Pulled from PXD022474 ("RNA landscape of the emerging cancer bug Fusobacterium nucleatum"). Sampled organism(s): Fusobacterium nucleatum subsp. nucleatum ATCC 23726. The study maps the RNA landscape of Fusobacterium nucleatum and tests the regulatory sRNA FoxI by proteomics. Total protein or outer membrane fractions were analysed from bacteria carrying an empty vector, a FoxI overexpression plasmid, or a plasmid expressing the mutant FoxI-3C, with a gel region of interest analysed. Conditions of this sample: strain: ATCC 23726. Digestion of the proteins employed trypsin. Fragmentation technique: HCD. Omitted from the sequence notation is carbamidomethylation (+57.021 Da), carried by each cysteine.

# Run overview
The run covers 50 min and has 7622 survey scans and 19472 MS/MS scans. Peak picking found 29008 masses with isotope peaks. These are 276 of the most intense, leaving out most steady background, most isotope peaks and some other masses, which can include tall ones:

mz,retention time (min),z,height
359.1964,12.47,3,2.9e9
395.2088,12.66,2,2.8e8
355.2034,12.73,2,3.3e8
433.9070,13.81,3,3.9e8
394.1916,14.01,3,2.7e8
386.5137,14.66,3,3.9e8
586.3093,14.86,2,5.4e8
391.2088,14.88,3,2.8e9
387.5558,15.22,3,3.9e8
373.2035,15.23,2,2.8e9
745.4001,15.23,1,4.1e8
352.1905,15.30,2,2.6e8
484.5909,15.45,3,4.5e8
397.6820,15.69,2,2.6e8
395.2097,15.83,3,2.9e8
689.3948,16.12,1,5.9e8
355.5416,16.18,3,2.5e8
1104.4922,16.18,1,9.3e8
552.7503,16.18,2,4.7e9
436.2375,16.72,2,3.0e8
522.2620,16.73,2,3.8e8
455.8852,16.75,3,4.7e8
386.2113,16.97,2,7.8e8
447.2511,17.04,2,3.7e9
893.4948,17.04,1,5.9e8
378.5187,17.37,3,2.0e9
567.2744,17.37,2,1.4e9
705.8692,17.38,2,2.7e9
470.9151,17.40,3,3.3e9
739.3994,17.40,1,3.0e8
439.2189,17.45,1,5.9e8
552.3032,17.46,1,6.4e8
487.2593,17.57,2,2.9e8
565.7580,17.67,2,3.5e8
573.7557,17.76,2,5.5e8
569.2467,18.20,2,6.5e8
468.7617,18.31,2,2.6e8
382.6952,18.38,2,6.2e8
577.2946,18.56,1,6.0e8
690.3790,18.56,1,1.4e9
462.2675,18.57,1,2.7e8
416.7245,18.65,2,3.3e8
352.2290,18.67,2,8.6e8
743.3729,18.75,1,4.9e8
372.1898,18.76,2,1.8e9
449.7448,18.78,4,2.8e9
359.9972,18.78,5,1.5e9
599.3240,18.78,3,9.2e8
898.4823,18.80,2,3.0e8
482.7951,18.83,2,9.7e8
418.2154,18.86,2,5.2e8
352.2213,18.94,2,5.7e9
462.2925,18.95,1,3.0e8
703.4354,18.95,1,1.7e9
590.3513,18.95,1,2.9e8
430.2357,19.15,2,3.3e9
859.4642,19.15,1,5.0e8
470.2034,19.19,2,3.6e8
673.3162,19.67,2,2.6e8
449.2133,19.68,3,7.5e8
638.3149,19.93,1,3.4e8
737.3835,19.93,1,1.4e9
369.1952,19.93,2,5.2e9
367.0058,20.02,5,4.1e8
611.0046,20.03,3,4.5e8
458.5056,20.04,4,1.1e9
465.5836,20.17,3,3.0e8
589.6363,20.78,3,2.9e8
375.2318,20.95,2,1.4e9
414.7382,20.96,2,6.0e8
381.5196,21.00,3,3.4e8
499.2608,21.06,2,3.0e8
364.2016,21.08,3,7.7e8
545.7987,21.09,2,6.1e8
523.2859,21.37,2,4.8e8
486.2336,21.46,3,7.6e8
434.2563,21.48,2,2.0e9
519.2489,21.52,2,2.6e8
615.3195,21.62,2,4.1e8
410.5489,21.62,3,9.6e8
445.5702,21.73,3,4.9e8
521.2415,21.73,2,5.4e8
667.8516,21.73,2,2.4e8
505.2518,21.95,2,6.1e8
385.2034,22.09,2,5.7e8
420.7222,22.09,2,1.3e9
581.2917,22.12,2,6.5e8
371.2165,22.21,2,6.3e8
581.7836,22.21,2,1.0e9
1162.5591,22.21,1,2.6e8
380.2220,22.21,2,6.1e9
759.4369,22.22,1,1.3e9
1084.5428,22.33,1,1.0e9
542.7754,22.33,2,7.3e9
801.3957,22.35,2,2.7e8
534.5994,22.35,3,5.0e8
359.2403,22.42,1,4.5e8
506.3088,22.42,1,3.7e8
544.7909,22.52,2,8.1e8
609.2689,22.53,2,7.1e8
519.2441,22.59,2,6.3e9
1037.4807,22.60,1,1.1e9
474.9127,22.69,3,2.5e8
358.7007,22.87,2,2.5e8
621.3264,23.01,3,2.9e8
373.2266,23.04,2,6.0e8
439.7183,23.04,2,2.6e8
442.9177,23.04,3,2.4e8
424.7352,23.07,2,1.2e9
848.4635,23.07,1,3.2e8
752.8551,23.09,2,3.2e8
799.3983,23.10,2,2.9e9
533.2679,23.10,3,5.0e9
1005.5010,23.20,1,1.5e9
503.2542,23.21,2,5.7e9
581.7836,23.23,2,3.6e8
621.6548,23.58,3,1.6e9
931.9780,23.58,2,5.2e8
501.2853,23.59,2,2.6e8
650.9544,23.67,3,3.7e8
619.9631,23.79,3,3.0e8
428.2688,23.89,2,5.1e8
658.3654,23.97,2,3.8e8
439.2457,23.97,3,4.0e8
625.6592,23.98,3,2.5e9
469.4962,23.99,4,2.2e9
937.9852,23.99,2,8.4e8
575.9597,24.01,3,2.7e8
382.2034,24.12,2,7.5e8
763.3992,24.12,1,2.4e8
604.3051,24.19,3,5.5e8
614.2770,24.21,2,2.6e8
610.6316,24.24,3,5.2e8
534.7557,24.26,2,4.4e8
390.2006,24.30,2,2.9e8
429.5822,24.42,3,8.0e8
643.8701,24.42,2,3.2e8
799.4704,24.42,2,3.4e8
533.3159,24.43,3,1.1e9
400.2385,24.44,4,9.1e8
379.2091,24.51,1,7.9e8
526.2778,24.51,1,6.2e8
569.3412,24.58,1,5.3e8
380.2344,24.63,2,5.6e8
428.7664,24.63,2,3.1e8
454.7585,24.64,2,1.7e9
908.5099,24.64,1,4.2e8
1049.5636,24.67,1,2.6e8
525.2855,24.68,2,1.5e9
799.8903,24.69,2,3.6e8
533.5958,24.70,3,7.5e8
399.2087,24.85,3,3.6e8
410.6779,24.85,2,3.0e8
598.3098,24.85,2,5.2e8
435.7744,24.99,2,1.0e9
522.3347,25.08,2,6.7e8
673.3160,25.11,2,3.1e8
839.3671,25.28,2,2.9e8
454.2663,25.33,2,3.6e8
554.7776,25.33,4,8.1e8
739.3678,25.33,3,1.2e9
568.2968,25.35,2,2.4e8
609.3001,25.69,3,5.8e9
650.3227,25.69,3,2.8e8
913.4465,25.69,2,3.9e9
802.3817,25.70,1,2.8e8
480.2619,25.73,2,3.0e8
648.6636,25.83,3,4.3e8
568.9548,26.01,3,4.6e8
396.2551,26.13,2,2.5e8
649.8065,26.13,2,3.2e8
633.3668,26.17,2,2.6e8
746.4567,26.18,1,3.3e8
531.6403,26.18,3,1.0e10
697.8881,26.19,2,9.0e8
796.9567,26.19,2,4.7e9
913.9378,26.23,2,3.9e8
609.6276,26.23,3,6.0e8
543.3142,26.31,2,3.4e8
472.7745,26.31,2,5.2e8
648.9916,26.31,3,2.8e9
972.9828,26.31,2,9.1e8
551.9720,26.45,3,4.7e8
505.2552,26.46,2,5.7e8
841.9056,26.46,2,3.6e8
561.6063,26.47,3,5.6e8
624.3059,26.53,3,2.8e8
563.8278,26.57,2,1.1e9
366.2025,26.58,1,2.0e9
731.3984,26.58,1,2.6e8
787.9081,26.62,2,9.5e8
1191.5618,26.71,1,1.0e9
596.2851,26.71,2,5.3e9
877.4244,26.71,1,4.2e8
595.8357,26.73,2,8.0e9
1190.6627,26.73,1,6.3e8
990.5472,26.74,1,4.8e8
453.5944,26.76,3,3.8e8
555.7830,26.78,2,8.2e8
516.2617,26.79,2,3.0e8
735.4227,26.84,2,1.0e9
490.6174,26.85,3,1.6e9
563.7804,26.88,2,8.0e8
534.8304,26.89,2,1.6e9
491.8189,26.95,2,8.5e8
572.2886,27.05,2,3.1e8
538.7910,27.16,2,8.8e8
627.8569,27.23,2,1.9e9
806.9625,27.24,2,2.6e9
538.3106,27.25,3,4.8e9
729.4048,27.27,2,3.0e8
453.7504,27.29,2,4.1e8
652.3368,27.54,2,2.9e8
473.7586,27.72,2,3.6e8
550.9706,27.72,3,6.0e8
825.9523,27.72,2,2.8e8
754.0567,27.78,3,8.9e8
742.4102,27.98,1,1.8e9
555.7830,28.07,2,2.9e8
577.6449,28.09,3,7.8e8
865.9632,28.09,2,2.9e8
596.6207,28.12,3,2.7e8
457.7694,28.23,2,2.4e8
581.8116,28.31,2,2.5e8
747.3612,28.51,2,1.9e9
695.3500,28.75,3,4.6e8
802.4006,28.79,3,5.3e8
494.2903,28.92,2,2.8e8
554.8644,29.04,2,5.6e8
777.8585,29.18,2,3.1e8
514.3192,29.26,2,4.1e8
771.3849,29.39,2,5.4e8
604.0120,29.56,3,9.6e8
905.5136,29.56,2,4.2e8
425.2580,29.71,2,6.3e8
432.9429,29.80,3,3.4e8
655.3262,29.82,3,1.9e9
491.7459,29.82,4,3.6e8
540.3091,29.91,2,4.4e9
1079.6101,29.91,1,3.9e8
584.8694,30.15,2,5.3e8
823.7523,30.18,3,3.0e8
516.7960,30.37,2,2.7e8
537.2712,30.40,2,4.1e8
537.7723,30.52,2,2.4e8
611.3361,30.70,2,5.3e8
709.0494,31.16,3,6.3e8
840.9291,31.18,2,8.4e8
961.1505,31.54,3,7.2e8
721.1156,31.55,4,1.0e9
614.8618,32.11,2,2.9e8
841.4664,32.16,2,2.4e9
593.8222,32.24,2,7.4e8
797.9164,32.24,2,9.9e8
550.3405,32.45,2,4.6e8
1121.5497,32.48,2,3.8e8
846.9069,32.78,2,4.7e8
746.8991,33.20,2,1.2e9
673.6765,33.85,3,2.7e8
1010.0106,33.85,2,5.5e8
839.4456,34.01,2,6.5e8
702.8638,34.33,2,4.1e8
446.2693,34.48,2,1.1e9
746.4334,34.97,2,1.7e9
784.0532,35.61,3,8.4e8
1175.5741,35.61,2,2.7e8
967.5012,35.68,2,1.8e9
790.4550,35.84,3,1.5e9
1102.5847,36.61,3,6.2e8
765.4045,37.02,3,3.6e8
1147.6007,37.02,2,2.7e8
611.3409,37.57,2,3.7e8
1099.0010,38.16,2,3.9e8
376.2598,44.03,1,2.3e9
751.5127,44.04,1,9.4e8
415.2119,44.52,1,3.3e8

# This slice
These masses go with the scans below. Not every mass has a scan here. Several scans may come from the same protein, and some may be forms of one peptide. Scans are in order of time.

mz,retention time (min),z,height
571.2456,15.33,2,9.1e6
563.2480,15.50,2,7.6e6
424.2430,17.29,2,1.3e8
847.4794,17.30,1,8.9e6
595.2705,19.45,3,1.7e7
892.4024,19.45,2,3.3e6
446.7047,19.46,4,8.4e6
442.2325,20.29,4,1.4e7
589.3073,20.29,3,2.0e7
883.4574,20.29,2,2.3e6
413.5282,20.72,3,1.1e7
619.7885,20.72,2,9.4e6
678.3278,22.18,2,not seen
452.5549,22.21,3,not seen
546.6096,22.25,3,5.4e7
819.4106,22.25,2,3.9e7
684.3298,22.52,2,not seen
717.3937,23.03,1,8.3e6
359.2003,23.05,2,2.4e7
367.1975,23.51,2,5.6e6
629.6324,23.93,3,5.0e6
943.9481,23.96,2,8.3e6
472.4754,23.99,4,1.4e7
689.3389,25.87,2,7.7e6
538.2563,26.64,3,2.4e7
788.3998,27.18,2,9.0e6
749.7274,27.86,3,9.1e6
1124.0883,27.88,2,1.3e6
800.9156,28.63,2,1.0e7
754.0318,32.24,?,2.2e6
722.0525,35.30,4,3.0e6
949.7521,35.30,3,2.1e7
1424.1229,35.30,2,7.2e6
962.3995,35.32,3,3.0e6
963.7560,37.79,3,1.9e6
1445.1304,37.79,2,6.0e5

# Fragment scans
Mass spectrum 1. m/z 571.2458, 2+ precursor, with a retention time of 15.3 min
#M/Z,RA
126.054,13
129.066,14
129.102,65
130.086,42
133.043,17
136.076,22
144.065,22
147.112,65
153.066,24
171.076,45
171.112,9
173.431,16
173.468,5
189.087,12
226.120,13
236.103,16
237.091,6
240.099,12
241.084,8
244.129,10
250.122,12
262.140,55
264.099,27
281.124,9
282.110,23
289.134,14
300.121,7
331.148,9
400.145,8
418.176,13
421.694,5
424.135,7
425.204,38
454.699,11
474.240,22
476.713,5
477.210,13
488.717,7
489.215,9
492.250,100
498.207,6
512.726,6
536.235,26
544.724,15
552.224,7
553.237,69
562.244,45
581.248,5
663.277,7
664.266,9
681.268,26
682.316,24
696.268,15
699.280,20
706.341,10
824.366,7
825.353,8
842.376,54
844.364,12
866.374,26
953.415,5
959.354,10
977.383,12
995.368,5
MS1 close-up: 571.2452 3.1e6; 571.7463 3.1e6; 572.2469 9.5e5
What it could be: {"(+42.01)-EQCKEYDK": "85%"}
Peak identities:
mz,ion
147.112,y1
262.140,y2
425.204,y3
842.376,y6
421.694,y6(2+)
300.121,b2
995.368,b7
129.102,y1-H2O
130.086,y1-NH3
244.129,y2-H2O
536.235,y4-H2O
824.366,y6-H2O
825.353,y6-NH3
953.415,y7-NH3
476.713,y7-H2O(2+)
477.210,y7-NH3(2+)
282.110,b2-H2O
699.280,b5-H2O
977.383,b7-H2O
144.065,a1
562.244,prec-H2O(2+)
418.176,int(CKE)
133.043,imm. C(cam)
136.076,imm. Y

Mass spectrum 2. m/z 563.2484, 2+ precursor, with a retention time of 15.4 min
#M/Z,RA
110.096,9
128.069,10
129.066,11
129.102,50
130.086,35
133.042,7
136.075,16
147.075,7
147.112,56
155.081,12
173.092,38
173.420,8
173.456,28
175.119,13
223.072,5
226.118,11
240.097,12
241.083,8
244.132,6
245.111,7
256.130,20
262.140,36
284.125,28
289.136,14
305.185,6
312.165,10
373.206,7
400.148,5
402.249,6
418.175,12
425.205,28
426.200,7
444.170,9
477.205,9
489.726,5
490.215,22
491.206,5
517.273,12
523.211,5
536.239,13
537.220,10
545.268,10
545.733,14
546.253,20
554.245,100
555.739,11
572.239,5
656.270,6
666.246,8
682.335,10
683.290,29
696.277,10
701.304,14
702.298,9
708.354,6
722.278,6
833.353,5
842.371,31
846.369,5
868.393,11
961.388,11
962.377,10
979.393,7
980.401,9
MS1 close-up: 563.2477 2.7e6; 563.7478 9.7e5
Against scan 1, the neutral mass is about 15.99 Da lighter. Recurring here: scan 1's y1, y2, y3 and y6. Moved by the same mass: that scan's b2 to 284.125, b7 to 979.393.
What it could be: {"(+26.02)-EQCKEYDK": "90%"}
Peak identities:
mz,ion
147.112,y1
262.140,y2
425.205,y3
554.245,y4
682.335,y5
842.371,y6
284.125,b2
572.239,b4
701.304,b5
979.393,b7
129.102,y1-H2O
130.086,y1-NH3
244.132,y2-H2O
245.111,y2-NH3
536.239,y4-H2O
537.220,y4-NH3
477.205,y7-NH3(2+)
683.290,b5-H2O
961.388,b7-H2O
128.069,a1
256.130,a2
418.175,int(CKE)
133.042,imm. C(cam)
136.075,imm. Y
980.401,b7 iso1

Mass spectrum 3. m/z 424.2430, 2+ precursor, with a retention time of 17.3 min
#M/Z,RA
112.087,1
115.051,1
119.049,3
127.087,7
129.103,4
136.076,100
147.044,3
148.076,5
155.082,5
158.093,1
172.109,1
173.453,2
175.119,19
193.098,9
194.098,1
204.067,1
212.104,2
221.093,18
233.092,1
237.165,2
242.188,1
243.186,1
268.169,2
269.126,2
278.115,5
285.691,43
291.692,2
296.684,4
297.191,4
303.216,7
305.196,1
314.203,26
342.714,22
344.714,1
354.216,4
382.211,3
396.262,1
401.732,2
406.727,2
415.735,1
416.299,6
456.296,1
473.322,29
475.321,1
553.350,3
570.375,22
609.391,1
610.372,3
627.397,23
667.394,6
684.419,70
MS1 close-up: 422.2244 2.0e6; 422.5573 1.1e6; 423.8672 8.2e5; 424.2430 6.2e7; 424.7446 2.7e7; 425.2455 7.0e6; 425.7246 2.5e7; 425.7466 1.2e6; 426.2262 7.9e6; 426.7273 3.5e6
What it could be: {"YGGPGLKR": "99%"}
Peak identities:
mz,ion
175.119,y1
303.216,y2
416.299,y3
473.322,y4
237.165,y4(2+)
570.375,y5
285.691,y5(2+)
627.397,y6
314.203,y6(2+)
684.419,y7
342.714,y7(2+)
221.093,b2
278.115,b3
158.093,y1-NH3
456.296,y4-NH3
553.350,y5-NH3
610.372,y6-NH3
667.394,y7-NH3
193.098,a2
415.735,prec-NH3(2+)
115.051,int(GG)
127.087,int(GP-CO)
155.082,int(GP)
212.104,int(GGP)
242.188,int(LK)
268.169,int(PGL)
269.126,int(GGPG)
396.262,int(PGLK)
112.087,imm. R-NH3
136.076,imm. Y

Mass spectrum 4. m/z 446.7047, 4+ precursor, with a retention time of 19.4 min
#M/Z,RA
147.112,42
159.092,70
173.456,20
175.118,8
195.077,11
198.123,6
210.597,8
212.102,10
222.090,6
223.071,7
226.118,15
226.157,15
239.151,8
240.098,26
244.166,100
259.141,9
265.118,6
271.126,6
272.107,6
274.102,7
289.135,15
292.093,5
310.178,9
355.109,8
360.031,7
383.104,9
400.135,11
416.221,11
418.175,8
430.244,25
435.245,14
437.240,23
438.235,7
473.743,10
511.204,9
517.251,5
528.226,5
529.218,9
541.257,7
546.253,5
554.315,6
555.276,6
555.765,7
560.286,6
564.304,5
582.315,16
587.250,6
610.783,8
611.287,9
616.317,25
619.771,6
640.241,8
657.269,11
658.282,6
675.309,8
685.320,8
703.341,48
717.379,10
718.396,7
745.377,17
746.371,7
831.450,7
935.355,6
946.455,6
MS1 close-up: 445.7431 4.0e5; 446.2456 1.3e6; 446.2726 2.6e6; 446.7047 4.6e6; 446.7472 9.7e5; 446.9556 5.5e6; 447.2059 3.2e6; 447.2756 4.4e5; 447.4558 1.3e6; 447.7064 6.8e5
What it could be: {"EQCKEYDKSGEWPK": "99%"}
Peak identities:
mz,ion
147.112,y1
244.166,y2
430.244,y3
616.317,y5
703.341,y6
831.450,y7
416.221,y7(2+)
946.455,y8
473.743,y8(2+)
555.276,y9(2+)
226.157,y2-H2O
685.320,y6-H2O
546.253,y9-H2O(2+)
610.783,y10-H2O(2+)
611.287,y10-NH3(2+)
675.309,y11-NH3(2+)
240.098,b2-H2O
400.135,b3-H2O
528.226,b4-H2O
657.269,b5-H2O
935.355,b7-H2O
274.102,int(SGE)
289.135,int(CK)
418.175,int(CKE)
159.092,imm. W

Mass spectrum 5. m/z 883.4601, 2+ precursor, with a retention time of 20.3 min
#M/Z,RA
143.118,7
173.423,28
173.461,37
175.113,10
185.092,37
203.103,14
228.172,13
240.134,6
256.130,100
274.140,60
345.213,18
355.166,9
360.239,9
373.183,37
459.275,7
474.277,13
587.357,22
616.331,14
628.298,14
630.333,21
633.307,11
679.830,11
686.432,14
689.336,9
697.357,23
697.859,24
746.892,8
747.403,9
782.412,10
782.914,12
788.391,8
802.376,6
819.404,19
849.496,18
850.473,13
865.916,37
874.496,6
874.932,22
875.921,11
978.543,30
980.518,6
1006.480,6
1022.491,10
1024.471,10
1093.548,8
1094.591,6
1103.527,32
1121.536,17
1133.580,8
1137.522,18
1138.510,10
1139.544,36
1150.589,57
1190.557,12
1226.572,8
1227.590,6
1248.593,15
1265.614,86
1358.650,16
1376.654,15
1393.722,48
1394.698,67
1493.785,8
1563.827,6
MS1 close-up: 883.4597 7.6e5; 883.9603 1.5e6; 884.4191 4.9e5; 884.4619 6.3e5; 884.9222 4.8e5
What it could be: {"TTAVKDGDEYVLNGRK": "99%"}
Peak identities:
mz,ion
360.239,y3
474.277,y4
587.357,y5
686.432,y6
849.496,y7
978.543,y8
1093.548,y9
1150.589,y10
1265.614,y11
633.307,y11(2+)
1393.722,y12
697.357,y12(2+)
746.892,y13(2+)
1563.827,y14
782.412,y14(2+)
203.103,b2
274.140,b3
616.331,b6
788.391,b8
1133.580,y10-NH3
1248.593,y11-NH3
185.092,b2-H2O
256.130,b3-H2O
874.932,prec-NH3(2+)
228.172,int(VK)
697.859,y12(2+) iso1
782.914,y14(2+) iso1

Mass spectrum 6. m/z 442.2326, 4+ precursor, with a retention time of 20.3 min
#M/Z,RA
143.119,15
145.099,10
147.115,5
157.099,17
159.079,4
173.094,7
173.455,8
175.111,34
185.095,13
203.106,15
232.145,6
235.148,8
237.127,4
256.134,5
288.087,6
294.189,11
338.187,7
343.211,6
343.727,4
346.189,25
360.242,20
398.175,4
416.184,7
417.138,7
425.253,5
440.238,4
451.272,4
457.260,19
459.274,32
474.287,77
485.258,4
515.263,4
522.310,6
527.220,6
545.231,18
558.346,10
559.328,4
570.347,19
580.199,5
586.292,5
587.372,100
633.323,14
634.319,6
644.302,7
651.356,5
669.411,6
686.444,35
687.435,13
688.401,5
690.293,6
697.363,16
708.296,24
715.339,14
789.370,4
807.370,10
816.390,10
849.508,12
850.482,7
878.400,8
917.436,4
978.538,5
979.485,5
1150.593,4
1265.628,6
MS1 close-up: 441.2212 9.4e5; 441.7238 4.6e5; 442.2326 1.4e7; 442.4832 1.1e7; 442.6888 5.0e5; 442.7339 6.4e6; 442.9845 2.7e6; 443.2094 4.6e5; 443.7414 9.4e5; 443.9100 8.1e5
The same neutral mass as scan 5, at another charge and at about the same time. Shared peaks include that scan's y4, y5, y6, y7, y8, y10, y11 and y12(2+).
What it could be: {"TTAVKDGDEYVLNGRK": "99%"}
Peak identities:
mz,ion
147.115,y1
360.242,y3
474.287,y4
587.372,y5
294.189,y5(2+)
686.444,y6
343.727,y6(2+)
849.508,y7
425.253,y7(2+)
978.538,y8
1150.593,y10
1265.628,y11
633.323,y11(2+)
697.363,y12(2+)
203.106,b2
917.436,b9
343.211,y3-NH3
457.260,y4-NH3
570.347,y5-NH3
669.411,y6-NH3
185.095,b2-H2O
256.134,b3-H2O
175.111,a2
145.099,int(TA-CO)
173.094,int(TA)
288.087,int(DGD)
416.184,int(KDGD)

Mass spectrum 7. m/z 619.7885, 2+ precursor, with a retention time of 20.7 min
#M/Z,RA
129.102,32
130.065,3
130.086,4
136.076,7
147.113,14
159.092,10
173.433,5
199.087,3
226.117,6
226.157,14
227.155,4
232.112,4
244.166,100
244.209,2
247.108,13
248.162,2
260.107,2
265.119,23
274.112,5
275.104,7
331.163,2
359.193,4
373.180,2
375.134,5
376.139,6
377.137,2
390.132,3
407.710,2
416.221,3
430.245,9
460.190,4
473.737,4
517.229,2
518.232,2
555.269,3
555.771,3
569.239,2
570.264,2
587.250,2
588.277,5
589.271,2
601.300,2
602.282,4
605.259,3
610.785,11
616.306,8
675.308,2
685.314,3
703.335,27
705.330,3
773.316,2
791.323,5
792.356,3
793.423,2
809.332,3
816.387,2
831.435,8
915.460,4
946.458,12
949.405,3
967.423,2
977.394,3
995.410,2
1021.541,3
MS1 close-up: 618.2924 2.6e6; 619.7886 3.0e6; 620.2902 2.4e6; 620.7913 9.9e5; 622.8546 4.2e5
Relative to scan 4, the neutral mass is about 545.23 Da lighter. Shared peaks include scan 4's y3, y5, y6, y7, y7(2+), y8, y8(2+) and y9(2+).
What it could be: {"EYDKSGEWPK": "99%"}
Peak identities:
mz,ion
147.113,y1
244.166,y2
430.245,y3
616.306,y5
703.335,y6
831.435,y7
416.221,y7(2+)
946.458,y8
473.737,y8(2+)
555.269,y9(2+)
809.332,b7
995.410,b8
129.102,y1-H2O
130.086,y1-NH3
226.157,y2-H2O
407.710,y7-NH3(2+)
275.104,b2-H2O
390.132,b3-H2O
518.232,b4-H2O
605.259,b5-H2O
791.323,b7-H2O
977.394,b8-H2O
265.119,a2
610.785,prec-H2O(2+)
331.163,int(DKS)
136.076,imm. Y
159.092,imm. W
555.771,y9(2+) iso1

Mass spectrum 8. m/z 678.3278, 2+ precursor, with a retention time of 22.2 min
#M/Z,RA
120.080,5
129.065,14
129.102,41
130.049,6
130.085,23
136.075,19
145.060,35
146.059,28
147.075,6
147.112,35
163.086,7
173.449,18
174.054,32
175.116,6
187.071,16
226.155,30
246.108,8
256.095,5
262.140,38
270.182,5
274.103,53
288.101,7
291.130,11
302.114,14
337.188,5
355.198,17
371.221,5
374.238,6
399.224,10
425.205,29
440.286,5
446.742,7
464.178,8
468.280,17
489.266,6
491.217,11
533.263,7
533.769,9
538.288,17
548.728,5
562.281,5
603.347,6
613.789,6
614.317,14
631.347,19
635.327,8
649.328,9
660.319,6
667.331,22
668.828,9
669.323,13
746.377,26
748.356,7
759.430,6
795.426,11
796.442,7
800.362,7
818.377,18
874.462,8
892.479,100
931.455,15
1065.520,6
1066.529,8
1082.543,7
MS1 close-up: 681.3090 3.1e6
What it could be: {"SGEW(+3.99)PKEIYDK": "90%"}
Peak identities:
mz,ion
147.112,y1
262.140,y2
425.205,y3
538.288,y4
667.331,y5
795.426,y6
892.479,y7
446.742,y7(2+)
1082.543,y8
145.060,b2
274.103,b3
464.178,b4
818.377,b7
931.455,b8
129.102,y1-H2O
130.085,y1-NH3
649.328,y5-H2O
874.462,y7-H2O
1065.520,y8-NH3
533.263,y8-NH3(2+)
256.095,b3-H2O
800.362,b7-H2O
246.108,a3
669.323,prec-H2O(2+)
187.071,int(GE)
226.155,int(PK)
337.188,int(PKE-H2O)
355.198,int(PKE)
468.280,int(PKEI)
631.347,int(PKEIY)
746.377,int(PKEIYD)
136.075,imm. Y
533.769,y8-NH3(2+) iso1
1066.529,y8-NH3 iso1

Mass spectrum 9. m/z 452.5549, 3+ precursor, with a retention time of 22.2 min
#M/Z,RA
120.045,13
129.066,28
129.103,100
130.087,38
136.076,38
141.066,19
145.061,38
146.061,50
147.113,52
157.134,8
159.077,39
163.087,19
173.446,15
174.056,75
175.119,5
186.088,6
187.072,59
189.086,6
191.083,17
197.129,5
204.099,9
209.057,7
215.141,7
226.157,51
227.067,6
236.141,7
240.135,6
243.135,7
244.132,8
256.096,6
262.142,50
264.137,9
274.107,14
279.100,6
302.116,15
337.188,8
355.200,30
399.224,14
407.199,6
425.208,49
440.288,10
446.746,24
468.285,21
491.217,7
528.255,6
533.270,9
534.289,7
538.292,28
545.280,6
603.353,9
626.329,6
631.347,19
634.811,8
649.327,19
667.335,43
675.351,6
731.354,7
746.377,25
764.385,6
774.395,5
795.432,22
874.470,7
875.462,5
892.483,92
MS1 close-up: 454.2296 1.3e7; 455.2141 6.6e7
The same neutral mass as scan 8, at another charge and at about the same time. The peaks in common include scan 8's y1, y2, y3, y4, y5, y6, y7 and y7(2+).
What it could be: {"SGEW(+3.99)PKEIYDK": "90%"}
Peak identities:
mz,ion
147.113,y1
262.142,y2
425.208,y3
538.292,y4
667.335,y5
795.432,y6
892.483,y7
446.746,y7(2+)
634.811,y10(2+)
145.061,b2
274.107,b3
129.103,y1-H2O
130.087,y1-NH3
244.132,y2-H2O
407.199,y3-H2O
204.099,y3-H2O(2+)
649.327,y5-H2O
874.470,y7-H2O
875.462,y7-NH3
533.270,y8-NH3(2+)
256.096,b3-H2O
159.077,int(GE-CO)
187.072,int(GE)
215.141,int(EI-CO)
226.157,int(PK)
243.135,int(EI)
279.100,int(YD)
337.188,int(PKE-H2O)
355.200,int(PKE)
468.285,int(PKEI)
631.347,int(PKEIY)
746.377,int(PKEIYD)
136.076,imm. Y

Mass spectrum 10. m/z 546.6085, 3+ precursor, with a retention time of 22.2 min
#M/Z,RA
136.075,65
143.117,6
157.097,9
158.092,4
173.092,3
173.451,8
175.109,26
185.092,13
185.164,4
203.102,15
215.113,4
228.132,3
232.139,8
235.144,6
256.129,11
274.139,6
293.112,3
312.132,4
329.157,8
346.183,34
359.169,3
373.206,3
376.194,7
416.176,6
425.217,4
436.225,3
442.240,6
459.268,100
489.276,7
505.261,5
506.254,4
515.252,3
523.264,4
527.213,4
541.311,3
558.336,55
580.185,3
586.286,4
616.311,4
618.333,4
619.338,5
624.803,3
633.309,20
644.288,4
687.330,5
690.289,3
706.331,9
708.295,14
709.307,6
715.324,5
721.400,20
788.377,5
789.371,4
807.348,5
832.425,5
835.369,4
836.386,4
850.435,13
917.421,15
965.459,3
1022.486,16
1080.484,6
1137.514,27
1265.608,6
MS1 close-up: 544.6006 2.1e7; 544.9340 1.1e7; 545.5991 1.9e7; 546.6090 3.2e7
Compared with scan 6, this peptide measures about 128.10 Da lighter. Recurring here: scan 6's b2 and b9. Shifted by that mass: scan 6's y3 to 232.139 (y2 here), y4 to 346.183 (y3 here), y5 to 459.268 (y4 here), y6 to 558.336 (y5 here), y7 to 721.400 (y6 here).
What it could be: {"TTAVKDGDEYVLNGR": "99%"}
Peak identities:
mz,ion
232.139,y2
346.183,y3
459.268,y4
558.336,y5
721.400,y6
850.435,y7
965.459,y8
1022.486,y9
1137.514,y10
1265.608,y11
633.309,y11(2+)
203.102,b2
274.139,b3
373.206,b4
788.377,b8
917.421,b9
1080.484,b10
158.092,y1-NH3
215.113,y2-NH3
329.157,y3-NH3
442.240,y4-NH3
541.311,y5-NH3
832.425,y7-H2O
185.092,b2-H2O
256.129,b3-H2O
175.109,a2
173.092,int(TA)
228.132,int(LN)
293.112,int(EY)
416.176,int(KDGD)
505.261,int(EYVL)
136.075,imm. Y

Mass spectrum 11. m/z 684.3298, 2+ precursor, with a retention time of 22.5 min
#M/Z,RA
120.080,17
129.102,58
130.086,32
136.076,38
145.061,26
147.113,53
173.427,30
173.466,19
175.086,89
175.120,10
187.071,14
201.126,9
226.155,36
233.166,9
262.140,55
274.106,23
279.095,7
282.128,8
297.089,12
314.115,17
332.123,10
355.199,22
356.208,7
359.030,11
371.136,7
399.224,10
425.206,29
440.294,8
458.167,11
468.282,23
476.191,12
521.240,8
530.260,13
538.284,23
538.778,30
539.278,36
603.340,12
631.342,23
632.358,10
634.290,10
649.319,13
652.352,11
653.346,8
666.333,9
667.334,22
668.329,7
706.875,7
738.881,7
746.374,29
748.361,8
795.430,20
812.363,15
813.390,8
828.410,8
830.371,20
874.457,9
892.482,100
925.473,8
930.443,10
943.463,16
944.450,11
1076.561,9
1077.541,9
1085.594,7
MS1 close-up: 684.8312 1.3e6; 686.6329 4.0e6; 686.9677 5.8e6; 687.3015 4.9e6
Compared with scan 9, this peptide measures about 12.00 Da heavier. Shared peaks include that scan's b3, y1, y2, y3, y4, y5, y6 and y7.
What it could be: {"SGEW(+15.99)PKEIYDK": "75%"}
Peak identities:
mz,ion
147.113,y1
262.140,y2
425.206,y3
538.284,y4
667.334,y5
795.430,y6
892.482,y7
145.061,b2
274.106,b3
830.371,b7
943.463,b8
129.102,y1-H2O
130.086,y1-NH3
649.319,y5-H2O
874.457,y7-H2O
1076.561,y8-H2O
1077.541,y8-NH3
538.778,y8-H2O(2+)
458.167,b4-H2O
812.363,b7-H2O
187.071,int(GE)
226.155,int(PK)
314.115,int(EW(+15.99)-H2O)
332.123,int(EW(+15.99))
355.199,int(PKE)
468.282,int(PKEI)
746.374,int(PKEIYD)
136.076,imm. Y
539.278,y8-H2O(2+) iso1

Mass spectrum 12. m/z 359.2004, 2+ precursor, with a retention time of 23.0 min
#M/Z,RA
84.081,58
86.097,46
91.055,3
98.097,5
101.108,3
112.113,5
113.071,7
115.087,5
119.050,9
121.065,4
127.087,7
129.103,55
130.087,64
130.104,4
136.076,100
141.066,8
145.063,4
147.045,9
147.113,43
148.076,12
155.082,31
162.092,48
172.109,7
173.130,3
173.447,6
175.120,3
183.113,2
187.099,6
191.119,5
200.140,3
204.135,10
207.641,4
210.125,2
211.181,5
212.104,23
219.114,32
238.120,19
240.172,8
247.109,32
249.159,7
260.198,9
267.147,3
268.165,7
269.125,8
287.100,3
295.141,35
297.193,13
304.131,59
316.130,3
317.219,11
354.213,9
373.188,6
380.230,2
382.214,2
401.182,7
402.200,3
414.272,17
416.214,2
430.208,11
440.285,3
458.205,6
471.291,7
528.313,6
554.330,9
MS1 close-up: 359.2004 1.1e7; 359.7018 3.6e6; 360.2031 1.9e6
What it could be: {"(+26.02)-YGGPGLK": "90%"}
Peak identities:
mz,ion
147.113,y1
260.198,y2
317.219,y3
414.272,y4
207.641,y4(2+)
471.291,y5
528.313,y6
247.109,b2
304.131,b3
401.182,b4
458.205,b5
129.103,y1-H2O
130.087,y1-NH3
162.092,a1
219.114,a2
373.188,a4
430.208,a5
127.087,int(GP-CO)
155.082,int(GP)
212.104,int(GGP)
268.165,int(PGL)
269.125,int(GGPG)
84.081,imm. K-NH3
86.097,imm. L/I
101.108,imm. K
136.076,imm. Y
130.104,y1-H2O iso1

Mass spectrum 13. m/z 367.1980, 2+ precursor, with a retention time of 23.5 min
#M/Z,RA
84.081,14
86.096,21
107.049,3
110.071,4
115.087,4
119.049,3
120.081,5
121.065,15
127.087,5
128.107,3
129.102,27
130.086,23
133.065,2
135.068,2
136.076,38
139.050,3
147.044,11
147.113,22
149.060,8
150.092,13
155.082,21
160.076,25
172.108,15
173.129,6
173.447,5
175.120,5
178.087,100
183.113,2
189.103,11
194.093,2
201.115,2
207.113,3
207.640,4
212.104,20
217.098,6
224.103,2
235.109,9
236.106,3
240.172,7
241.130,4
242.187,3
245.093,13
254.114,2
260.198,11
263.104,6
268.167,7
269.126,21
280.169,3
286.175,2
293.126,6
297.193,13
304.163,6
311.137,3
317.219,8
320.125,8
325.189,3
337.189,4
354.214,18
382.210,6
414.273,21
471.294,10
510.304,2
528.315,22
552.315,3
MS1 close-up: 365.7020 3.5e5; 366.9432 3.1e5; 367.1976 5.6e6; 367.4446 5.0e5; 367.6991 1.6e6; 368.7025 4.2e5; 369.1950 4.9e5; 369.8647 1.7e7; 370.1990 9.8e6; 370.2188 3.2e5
Relative to scan 12, the neutral mass is about 16.00 Da heavier. Shared peaks include that scan's y1, y2, y3, y4, y4(2+), y5 and y6. Moved by the same mass: that scan's b2 to 263.104, b3 to 320.125.
What it could be: {"(+42.01)-YGGPGLK": "90%"}
Peak identities:
mz,ion
147.113,y1
260.198,y2
317.219,y3
414.273,y4
207.640,y4(2+)
471.294,y5
528.315,y6
263.104,b2
320.125,b3
129.102,y1-H2O
130.086,y1-NH3
242.187,y2-H2O
245.093,b2-H2O
178.087,a1
235.109,a2
127.087,int(GP-CO)
155.082,int(GP)
212.104,int(GGP)
268.167,int(PGL)
269.126,int(GGPG)
325.189,int(GPGL)
84.081,imm. K-NH3
86.096,imm. L/I
136.076,imm. Y

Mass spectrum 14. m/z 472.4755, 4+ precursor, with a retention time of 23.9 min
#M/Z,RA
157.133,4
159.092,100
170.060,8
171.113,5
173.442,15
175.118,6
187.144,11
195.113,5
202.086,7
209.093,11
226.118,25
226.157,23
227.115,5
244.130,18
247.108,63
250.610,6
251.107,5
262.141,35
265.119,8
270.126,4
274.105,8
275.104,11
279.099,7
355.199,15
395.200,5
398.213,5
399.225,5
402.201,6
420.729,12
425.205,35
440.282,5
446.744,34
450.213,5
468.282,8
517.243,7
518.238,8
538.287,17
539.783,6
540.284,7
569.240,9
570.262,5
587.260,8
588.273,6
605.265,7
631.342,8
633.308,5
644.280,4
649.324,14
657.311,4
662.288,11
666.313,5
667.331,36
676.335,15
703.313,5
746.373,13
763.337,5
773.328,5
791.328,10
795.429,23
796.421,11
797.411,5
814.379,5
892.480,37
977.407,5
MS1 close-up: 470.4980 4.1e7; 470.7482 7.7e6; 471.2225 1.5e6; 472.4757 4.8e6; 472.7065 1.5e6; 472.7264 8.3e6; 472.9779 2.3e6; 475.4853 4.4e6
Compared with scan 9, this peptide measures about 531.23 Da heavier. Recurring here: scan 9's y2, y3, y4, y5, y6, y7 and y7(2+).
What it could be: {"EYDKSGEWPKEIYDK": "99%"}
Peak identities:
mz,ion
262.141,y2
425.205,y3
538.287,y4
667.331,y5
795.429,y6
398.213,y6(2+)
892.480,y7
446.744,y7(2+)
539.783,y8(2+)
676.335,y11(2+)
244.130,y2-H2O
649.324,y5-H2O
275.104,b2-H2O
605.265,b5-H2O
791.328,b7-H2O
977.407,b8-H2O
265.119,a2
226.157,int(PK)
274.105,int(SGE)
279.099,int(YD)
355.199,int(PKE)
402.201,int(KSGE)
468.282,int(PKEI)
631.342,int(PKEIY)
746.373,int(PKEIYD)
159.092,imm. W
540.284,y8(2+) iso1

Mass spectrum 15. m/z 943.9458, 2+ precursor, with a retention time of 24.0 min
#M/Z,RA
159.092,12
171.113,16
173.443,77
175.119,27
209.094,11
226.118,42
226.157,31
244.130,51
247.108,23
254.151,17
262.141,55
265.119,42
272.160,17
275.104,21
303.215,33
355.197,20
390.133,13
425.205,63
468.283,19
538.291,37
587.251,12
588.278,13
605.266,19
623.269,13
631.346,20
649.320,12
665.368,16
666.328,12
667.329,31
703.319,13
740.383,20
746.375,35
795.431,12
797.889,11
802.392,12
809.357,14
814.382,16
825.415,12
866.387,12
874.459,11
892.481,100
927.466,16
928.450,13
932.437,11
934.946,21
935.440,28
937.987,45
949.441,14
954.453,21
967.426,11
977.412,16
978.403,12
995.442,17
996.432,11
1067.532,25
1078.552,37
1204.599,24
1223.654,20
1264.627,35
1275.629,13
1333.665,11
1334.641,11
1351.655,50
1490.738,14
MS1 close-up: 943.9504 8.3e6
The same neutral mass as scan 14, in a different charge state and at about the same time. Recurring here: that scan's y2, y3, y4, y5, y6 and y7.
What it could be: {"EYDKSGEWPKEIYDK": "99%"}
Peak identities:
mz,ion
262.141,y2
425.205,y3
538.291,y4
667.329,y5
795.431,y6
892.481,y7
1078.552,y8
1264.627,y10
1351.655,y11
740.383,y12(2+)
797.889,y13(2+)
623.269,b5
244.130,y2-H2O
649.320,y5-H2O
874.459,y7-H2O
1333.665,y11-H2O
1334.641,y11-NH3
275.104,b2-H2O
390.133,b3-H2O
605.266,b5-H2O
977.412,b8-H2O
978.403,b8-NH3
265.119,a2
934.946,prec-H2O(2+)
935.440,prec-NH3(2+)
226.157,int(PK)
355.197,int(PKE)
468.283,int(PKEI)
631.346,int(PKEIY)
746.375,int(PKEIYD)
159.092,imm. W

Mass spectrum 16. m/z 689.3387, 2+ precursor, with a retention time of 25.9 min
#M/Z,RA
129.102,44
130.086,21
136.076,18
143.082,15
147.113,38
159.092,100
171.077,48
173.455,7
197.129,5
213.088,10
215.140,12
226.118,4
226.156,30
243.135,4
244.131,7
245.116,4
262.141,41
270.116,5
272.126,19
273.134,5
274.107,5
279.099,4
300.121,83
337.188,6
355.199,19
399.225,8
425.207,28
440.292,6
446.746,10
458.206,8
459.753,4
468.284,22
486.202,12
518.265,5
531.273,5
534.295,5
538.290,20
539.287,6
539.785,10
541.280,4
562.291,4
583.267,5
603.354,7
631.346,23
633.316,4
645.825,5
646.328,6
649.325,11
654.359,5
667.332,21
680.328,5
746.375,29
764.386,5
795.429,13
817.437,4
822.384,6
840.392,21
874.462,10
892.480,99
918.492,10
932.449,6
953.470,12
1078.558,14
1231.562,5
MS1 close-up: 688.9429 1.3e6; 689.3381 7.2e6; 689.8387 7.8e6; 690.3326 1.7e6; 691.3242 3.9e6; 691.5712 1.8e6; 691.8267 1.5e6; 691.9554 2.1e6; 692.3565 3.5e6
Relative to scan 9, this peptide measures about 22.02 Da heavier. Recurring here: scan 9's y1, y2, y3, y4, y5, y6, y7 and y7(2+).
What it could be: {"(+26.02)-SGEWPKEIYDK": "80%"}
Peak identities:
mz,ion
147.113,y1
262.141,y2
425.207,y3
538.290,y4
667.332,y5
795.429,y6
892.480,y7
446.746,y7(2+)
1078.558,y8
539.785,y8(2+)
171.077,b2
300.121,b3
486.202,b4
840.392,b7
953.470,b8
1231.562,b10
129.102,y1-H2O
130.086,y1-NH3
244.131,y2-H2O
245.116,y2-NH3
649.325,y5-H2O
874.462,y7-H2O
531.273,y8-NH3(2+)
822.384,b7-H2O
143.082,a2
272.126,a3
458.206,a4
680.328,prec-H2O(2+)
215.140,int(EI-CO)
226.156,int(PK)
243.135,int(EI)
279.099,int(YD)
337.188,int(PKE-H2O)
355.199,int(PKE)
468.284,int(PKEI)
534.295,int(KEIY)
541.280,int(EWPK)
631.346,int(PKEIY)
746.375,int(PKEIYD)
136.076,imm. Y
159.092,imm. W

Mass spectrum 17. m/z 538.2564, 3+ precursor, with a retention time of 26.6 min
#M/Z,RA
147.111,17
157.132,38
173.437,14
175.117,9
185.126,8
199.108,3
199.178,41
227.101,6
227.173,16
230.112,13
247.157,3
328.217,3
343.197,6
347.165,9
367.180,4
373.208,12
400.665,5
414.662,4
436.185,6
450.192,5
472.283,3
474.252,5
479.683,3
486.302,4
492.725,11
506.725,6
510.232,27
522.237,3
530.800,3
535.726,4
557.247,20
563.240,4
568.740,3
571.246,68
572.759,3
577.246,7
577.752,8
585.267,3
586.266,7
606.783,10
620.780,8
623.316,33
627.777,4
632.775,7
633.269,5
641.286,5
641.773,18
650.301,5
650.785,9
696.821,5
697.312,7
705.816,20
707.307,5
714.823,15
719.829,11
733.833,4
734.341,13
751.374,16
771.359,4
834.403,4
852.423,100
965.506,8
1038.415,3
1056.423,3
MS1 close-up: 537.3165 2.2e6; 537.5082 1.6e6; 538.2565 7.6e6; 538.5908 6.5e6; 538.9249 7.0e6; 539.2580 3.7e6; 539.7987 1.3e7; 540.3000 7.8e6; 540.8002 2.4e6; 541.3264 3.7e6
What it could be: none found

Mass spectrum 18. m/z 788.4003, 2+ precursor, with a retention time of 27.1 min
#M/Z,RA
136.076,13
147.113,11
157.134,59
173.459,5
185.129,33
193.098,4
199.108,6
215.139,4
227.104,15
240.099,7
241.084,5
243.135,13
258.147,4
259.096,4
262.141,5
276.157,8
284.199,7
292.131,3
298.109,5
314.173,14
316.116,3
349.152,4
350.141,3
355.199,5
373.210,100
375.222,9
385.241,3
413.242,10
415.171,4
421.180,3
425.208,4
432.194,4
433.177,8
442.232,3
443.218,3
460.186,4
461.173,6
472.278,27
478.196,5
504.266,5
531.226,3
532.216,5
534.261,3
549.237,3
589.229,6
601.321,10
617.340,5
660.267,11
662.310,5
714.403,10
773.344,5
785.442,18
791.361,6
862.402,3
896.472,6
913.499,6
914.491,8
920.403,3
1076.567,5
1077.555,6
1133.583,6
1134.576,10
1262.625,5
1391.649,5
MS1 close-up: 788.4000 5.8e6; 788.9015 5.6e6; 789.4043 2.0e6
What it could be: {"AIEQGYQ(+0.98)ALEVPEK": "50%", "AIEQ(+0.98)GYQALEVPEK": "45%"}
These differ only in where the modification sits.
Peak identities (best match):
mz,ion
147.113,y1
276.157,y2
373.210,y3
472.278,y4
601.321,y5
714.403,y6
785.442,y7
914.491,y8
1077.555,y9
1134.576,y10
1262.625,y11
185.129,b2
314.173,b3
442.232,b4
662.310,b6
791.361,b7
862.402,b8
258.147,y2-H2O
355.199,y3-H2O
896.472,y8-H2O
425.208,b4-NH3
773.344,b7-H2O
157.134,a2
199.108,int(PE-CO)
215.139,int(IE-CO)
227.104,int(PE)
243.135,int(IE)
349.152,int(QGY)
413.242,int(ALEV)
443.218,int(Q(+0.98)ALE)
478.196,int(EQGY)
136.076,imm. Y

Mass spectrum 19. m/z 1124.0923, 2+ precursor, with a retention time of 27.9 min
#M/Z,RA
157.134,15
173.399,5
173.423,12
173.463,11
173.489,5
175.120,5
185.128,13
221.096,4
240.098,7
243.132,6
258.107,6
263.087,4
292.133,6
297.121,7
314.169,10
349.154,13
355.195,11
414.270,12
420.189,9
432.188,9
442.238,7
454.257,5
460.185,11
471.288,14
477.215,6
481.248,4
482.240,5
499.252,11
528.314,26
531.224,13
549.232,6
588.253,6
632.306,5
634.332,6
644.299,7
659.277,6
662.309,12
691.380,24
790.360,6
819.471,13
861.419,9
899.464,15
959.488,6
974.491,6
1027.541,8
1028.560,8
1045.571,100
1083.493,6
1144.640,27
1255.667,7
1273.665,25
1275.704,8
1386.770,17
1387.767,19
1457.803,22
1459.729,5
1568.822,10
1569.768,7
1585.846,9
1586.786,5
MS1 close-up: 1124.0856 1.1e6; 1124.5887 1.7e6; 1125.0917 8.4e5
Compared with scan 13, the neutral mass is about 1513.79 Da heavier. The peaks in common include that scan's y4, y5 and y6.
What it could be: {"AIEQGYQALEVPEKYGGPGLK": "99%"}
Peak identities:
mz,ion
414.270,y4
471.288,y5
528.314,y6
691.380,y7
819.471,y8
1045.571,y10
1144.640,y11
1273.665,y12
1386.770,y13
1457.803,y14
1585.846,y15
185.128,b2
314.169,b3
442.238,b4
499.252,b5
662.309,b6
790.360,b7
861.419,b8
974.491,b9
1027.541,y10-H2O
1028.560,y10-NH3
1255.667,y12-H2O
1568.822,y15-NH3
481.248,b5-H2O
644.299,b6-H2O
157.134,a2
240.098,int(EQ-H2O)
243.132,int(IE)
258.107,int(EQ)
355.195,int(PEK)
420.189,int(GYQA)
632.306,int(PEKYGG)
1387.767,y13 iso1

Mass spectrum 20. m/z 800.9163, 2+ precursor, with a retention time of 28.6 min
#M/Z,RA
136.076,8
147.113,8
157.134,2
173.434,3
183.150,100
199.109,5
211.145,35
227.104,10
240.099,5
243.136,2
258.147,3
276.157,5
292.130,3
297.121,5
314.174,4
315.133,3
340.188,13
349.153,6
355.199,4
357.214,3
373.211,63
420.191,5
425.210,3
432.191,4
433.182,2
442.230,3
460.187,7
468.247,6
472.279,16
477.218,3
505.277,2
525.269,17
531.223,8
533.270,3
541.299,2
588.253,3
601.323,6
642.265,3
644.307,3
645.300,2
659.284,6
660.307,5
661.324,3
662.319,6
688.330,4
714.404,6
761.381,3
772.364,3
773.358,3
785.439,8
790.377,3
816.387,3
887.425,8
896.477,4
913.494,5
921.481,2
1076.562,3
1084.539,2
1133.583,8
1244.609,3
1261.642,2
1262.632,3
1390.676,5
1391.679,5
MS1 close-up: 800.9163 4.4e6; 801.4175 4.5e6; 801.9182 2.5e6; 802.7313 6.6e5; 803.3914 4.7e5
What it could be: {"(+26.02)-AIEQGYQALEVPEK": "90%"}
Peak identities:
mz,ion
147.113,y1
276.157,y2
373.211,y3
472.279,y4
601.323,y5
714.404,y6
785.439,y7
913.494,y8
1076.562,y9
1133.583,y10
1261.642,y11
1390.676,y12
211.145,b2
340.188,b3
468.247,b4
525.269,b5
688.330,b6
816.387,b7
887.425,b8
258.147,y2-H2O
355.199,y3-H2O
896.477,y8-NH3
1244.609,y11-NH3
183.150,a2
199.109,int(PE-CO)
227.104,int(PE)
243.136,int(IE)
292.130,int(YQ)
297.121,int(EQG-H2O)
314.174,int(ALE)
315.133,int(EQG)
349.153,int(QGY)
420.191,int(GYQA)
442.230,int(QALE)
136.076,imm. Y
1391.679,y12 iso1

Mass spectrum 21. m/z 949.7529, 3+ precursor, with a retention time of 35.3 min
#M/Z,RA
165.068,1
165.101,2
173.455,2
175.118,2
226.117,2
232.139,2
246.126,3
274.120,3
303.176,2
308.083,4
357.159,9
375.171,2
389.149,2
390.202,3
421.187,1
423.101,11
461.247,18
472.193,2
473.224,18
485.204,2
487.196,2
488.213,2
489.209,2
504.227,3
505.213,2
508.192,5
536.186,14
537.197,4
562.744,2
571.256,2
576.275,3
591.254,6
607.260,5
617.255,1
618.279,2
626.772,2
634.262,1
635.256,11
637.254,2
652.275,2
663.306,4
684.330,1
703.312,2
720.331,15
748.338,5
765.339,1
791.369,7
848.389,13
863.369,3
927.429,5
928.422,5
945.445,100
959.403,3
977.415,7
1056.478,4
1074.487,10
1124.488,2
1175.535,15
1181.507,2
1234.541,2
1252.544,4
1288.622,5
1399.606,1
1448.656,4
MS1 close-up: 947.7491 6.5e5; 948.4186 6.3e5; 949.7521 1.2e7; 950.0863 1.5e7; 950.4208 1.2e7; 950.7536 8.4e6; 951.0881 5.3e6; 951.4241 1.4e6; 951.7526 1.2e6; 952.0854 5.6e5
What it could be: {"M(+15.99)CDLVLDGGFGAFCLTEPGAGSDASAGR": "99%"}
Peak identities:
mz,ion
175.118,y1
232.139,y2
303.176,y3
461.247,y5
576.275,y6
663.306,y7
720.331,y8
791.369,y9
848.389,y10
945.445,y11
473.224,y11(2+)
1074.487,y12
1175.535,y13
1288.622,y14
1448.656,y15
423.101,b3
536.186,b4
635.256,b5
748.338,b6
863.369,b7
977.415,b9
1124.488,b10
1181.507,b11
1252.544,b12
1399.606,b13
703.312,y8-NH3
927.429,y11-H2O
928.422,y11-NH3
1056.478,y12-H2O
571.256,b5-CH4SO
617.255,b5-H2O
959.403,b9-H2O
1234.541,b12-H2O
508.192,a4
607.260,a5
226.117,int(PGA)
357.159,int(CLT-H2O)
375.171,int(CLT)
389.149,int(CDL)
485.204,int(PGAGSD)

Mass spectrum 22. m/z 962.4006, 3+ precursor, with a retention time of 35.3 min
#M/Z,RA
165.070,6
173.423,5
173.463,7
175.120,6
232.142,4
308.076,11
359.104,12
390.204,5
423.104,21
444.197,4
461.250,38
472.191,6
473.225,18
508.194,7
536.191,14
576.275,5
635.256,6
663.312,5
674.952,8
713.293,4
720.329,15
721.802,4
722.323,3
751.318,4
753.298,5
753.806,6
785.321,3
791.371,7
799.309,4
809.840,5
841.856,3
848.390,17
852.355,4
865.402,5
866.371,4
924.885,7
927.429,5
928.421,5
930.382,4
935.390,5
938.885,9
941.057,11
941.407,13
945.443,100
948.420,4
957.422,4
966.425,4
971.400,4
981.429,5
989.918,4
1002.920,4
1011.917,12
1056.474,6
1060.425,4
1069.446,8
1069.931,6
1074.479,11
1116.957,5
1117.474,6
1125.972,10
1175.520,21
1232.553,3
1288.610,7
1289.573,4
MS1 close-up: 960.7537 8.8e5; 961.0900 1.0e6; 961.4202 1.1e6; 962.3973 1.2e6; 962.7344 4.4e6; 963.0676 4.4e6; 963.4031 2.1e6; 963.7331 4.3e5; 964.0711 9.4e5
Compared with scan 21, this peptide measures about 37.94 Da heavier. Recurring here: that scan's y8, y9, y10, y11, y11(2+), y12, y13 and y14.
What it could be: {"M(+15.99)CDLVLDGGFGAFCLTEPGAGSDASAGR with a calcium ion in place of two protons (+37.947 Da); the site is not settled": "90%"}
Peak identities:
mz,ion
175.120,y1
232.142,y2
461.250,y5
576.275,y6
663.312,y7
720.329,y8
791.371,y9
848.390,y10
945.443,y11
473.225,y11(2+)
1074.479,y12
1175.520,y13
1288.610,y14
1069.446,y22(2+)
1125.972,y23(2+)
1289.573,y26(2+)
308.076,b2
423.104,b3
536.191,b4
635.256,b5
927.429,y11-H2O
928.421,y11-NH3
1056.474,y12-H2O
1060.425,y22-H2O(2+)
1116.957,y23-H2O(2+)
1117.474,y23-NH3(2+)
359.104,b3-CH4SO
472.191,b4-CH4SO
508.194,a4

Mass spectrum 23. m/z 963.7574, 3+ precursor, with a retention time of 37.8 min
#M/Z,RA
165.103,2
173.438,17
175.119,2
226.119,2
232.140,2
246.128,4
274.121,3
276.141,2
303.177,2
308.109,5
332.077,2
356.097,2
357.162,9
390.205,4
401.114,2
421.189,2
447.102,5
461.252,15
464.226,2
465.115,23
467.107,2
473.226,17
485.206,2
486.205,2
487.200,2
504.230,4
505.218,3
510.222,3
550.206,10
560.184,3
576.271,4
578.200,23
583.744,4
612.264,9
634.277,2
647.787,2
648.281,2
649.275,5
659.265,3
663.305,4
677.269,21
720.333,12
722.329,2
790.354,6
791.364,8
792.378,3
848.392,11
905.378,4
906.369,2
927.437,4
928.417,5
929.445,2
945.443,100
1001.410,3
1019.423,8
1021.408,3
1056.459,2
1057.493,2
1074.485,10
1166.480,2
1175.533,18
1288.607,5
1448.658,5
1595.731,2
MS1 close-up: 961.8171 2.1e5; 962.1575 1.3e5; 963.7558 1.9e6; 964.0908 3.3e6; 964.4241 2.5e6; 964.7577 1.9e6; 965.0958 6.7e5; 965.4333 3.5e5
Relative to scan 21, this peptide measures about 42.01 Da heavier. Shared peaks include that scan's y9, y10, y11, y11(2+), y12, y13, y14 and y15. Moved by the same mass: scan 21's b3 to 465.115, b4 to 578.200, b5 to 677.269, b6 to 790.354, b7 to 905.378.
What it could be: {"(+42.01)-M(+15.99)CDLVLDGGFGAFCLTEPGAGSDASAGR": "90%"}
Peak identities:
mz,ion
175.119,y1
232.140,y2
303.177,y3
390.205,y4
461.252,y5
576.271,y6
663.305,y7
720.333,y8
791.364,y9
848.392,y10
945.443,y11
473.226,y11(2+)
1074.485,y12
1175.533,y13
1288.607,y14
1448.658,y15
1595.731,y16
465.115,b3
578.200,b4
677.269,b5
790.354,b6
905.378,b7
1019.423,b9
1166.480,b10
927.437,y11-H2O
928.417,y11-NH3
464.226,y11-H2O(2+)
1056.459,y12-H2O
332.077,b2-H2O
401.114,b3-CH4SO
447.102,b3-H2O
560.184,b4-H2O
659.265,b5-H2O
1001.410,b9-H2O
550.206,a4
649.275,a5
226.119,int(PGA)
246.128,int(CL-CO)
274.121,int(CL)
308.109,int(FC)
421.189,int(FCL)

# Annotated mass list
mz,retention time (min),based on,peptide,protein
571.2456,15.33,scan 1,(+42.01)-EQCKEYDK,acdA
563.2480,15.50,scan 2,(+26.02)-EQCKEYDK,acdA
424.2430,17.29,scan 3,YGGPGLKR,acdA
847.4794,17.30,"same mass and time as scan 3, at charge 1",YGGPGLKR,acdA
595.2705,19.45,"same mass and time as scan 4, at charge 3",EQCKEYDKSGEWPK,acdA
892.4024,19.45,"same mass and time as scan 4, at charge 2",EQCKEYDKSGEWPK,acdA
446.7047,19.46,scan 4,EQCKEYDKSGEWPK,acdA
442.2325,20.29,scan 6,TTAVKDGDEYVLNGRK,acdA
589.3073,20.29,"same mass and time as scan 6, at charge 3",TTAVKDGDEYVLNGRK,acdA
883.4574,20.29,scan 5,TTAVKDGDEYVLNGRK,acdA
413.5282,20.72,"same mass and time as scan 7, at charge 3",EYDKSGEWPK,acdA
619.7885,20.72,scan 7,EYDKSGEWPK,acdA
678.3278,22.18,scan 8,SGEW(+3.99)PKEIYDK,acdA
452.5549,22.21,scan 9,SGEW(+3.99)PKEIYDK,acdA
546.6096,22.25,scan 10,TTAVKDGDEYVLNGR,acdA
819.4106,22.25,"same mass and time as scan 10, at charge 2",TTAVKDGDEYVLNGR,acdA
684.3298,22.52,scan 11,SGEW(+15.99)PKEIYDK (uncertain),"acdA, if the peptide is right"
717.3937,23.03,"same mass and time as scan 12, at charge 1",(+26.02)-YGGPGLK,acdA
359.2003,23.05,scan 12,(+26.02)-YGGPGLK,acdA
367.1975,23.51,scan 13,(+42.01)-YGGPGLK,acdA
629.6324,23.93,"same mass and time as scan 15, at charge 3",EYDKSGEWPKEIYDK,acdA
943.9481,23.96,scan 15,EYDKSGEWPKEIYDK,acdA
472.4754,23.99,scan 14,EYDKSGEWPKEIYDK,acdA
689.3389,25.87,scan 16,(+26.02)-SGEWPKEIYDK (uncertain),"acdA, if the peptide is right"
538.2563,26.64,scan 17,no label,-
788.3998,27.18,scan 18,AIEQGYQ(+0.98)ALEVPEK (site uncertain),acdA
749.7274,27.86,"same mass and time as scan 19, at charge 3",AIEQGYQALEVPEKYGGPGLK,acdA
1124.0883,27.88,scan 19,AIEQGYQALEVPEKYGGPGLK,acdA
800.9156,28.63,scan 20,(+26.02)-AIEQGYQALEVPEK,acdA
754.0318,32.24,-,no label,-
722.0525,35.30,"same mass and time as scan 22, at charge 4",M(+15.99)CDLVLDGGFGAFCLTEPGAGSDASAGR with a calcium ion in place of two protons (+37.947 Da) (unlocalised),acdA
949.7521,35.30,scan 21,M(+15.99)CDLVLDGGFGAFCLTEPGAGSDASAGR,acdA
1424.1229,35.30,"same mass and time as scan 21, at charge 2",M(+15.99)CDLVLDGGFGAFCLTEPGAGSDASAGR,acdA
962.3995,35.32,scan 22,"M(+15.99)CDLVLDGGFGAFCLTEPGAGSDASAGR, carrying a calcium ion in place of two protons (+37.947 Da) at an undetermined site",acdA
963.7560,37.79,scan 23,(+42.01)-M(+15.99)CDLVLDGGFGAFCLTEPGAGSDASAGR,acdA
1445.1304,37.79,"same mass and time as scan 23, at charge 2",(+42.01)-M(+15.99)CDLVLDGGFGAFCLTEPGAGSDASAGR,acdA

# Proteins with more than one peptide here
- Scans 1, 2, 3, 4, 5, 6, 7, 8, 9, 10, 12, 13, 14, 15, 18, 19, 20, 21, 22 and 23: 12 peptides of Acyl-CoA dehydrogenase, C-terminal domain protein (acdA, D5REL3). These scans cover residues 26-66 and 109-152 of its 378 residues. Scans 11 and 16 may belong here too.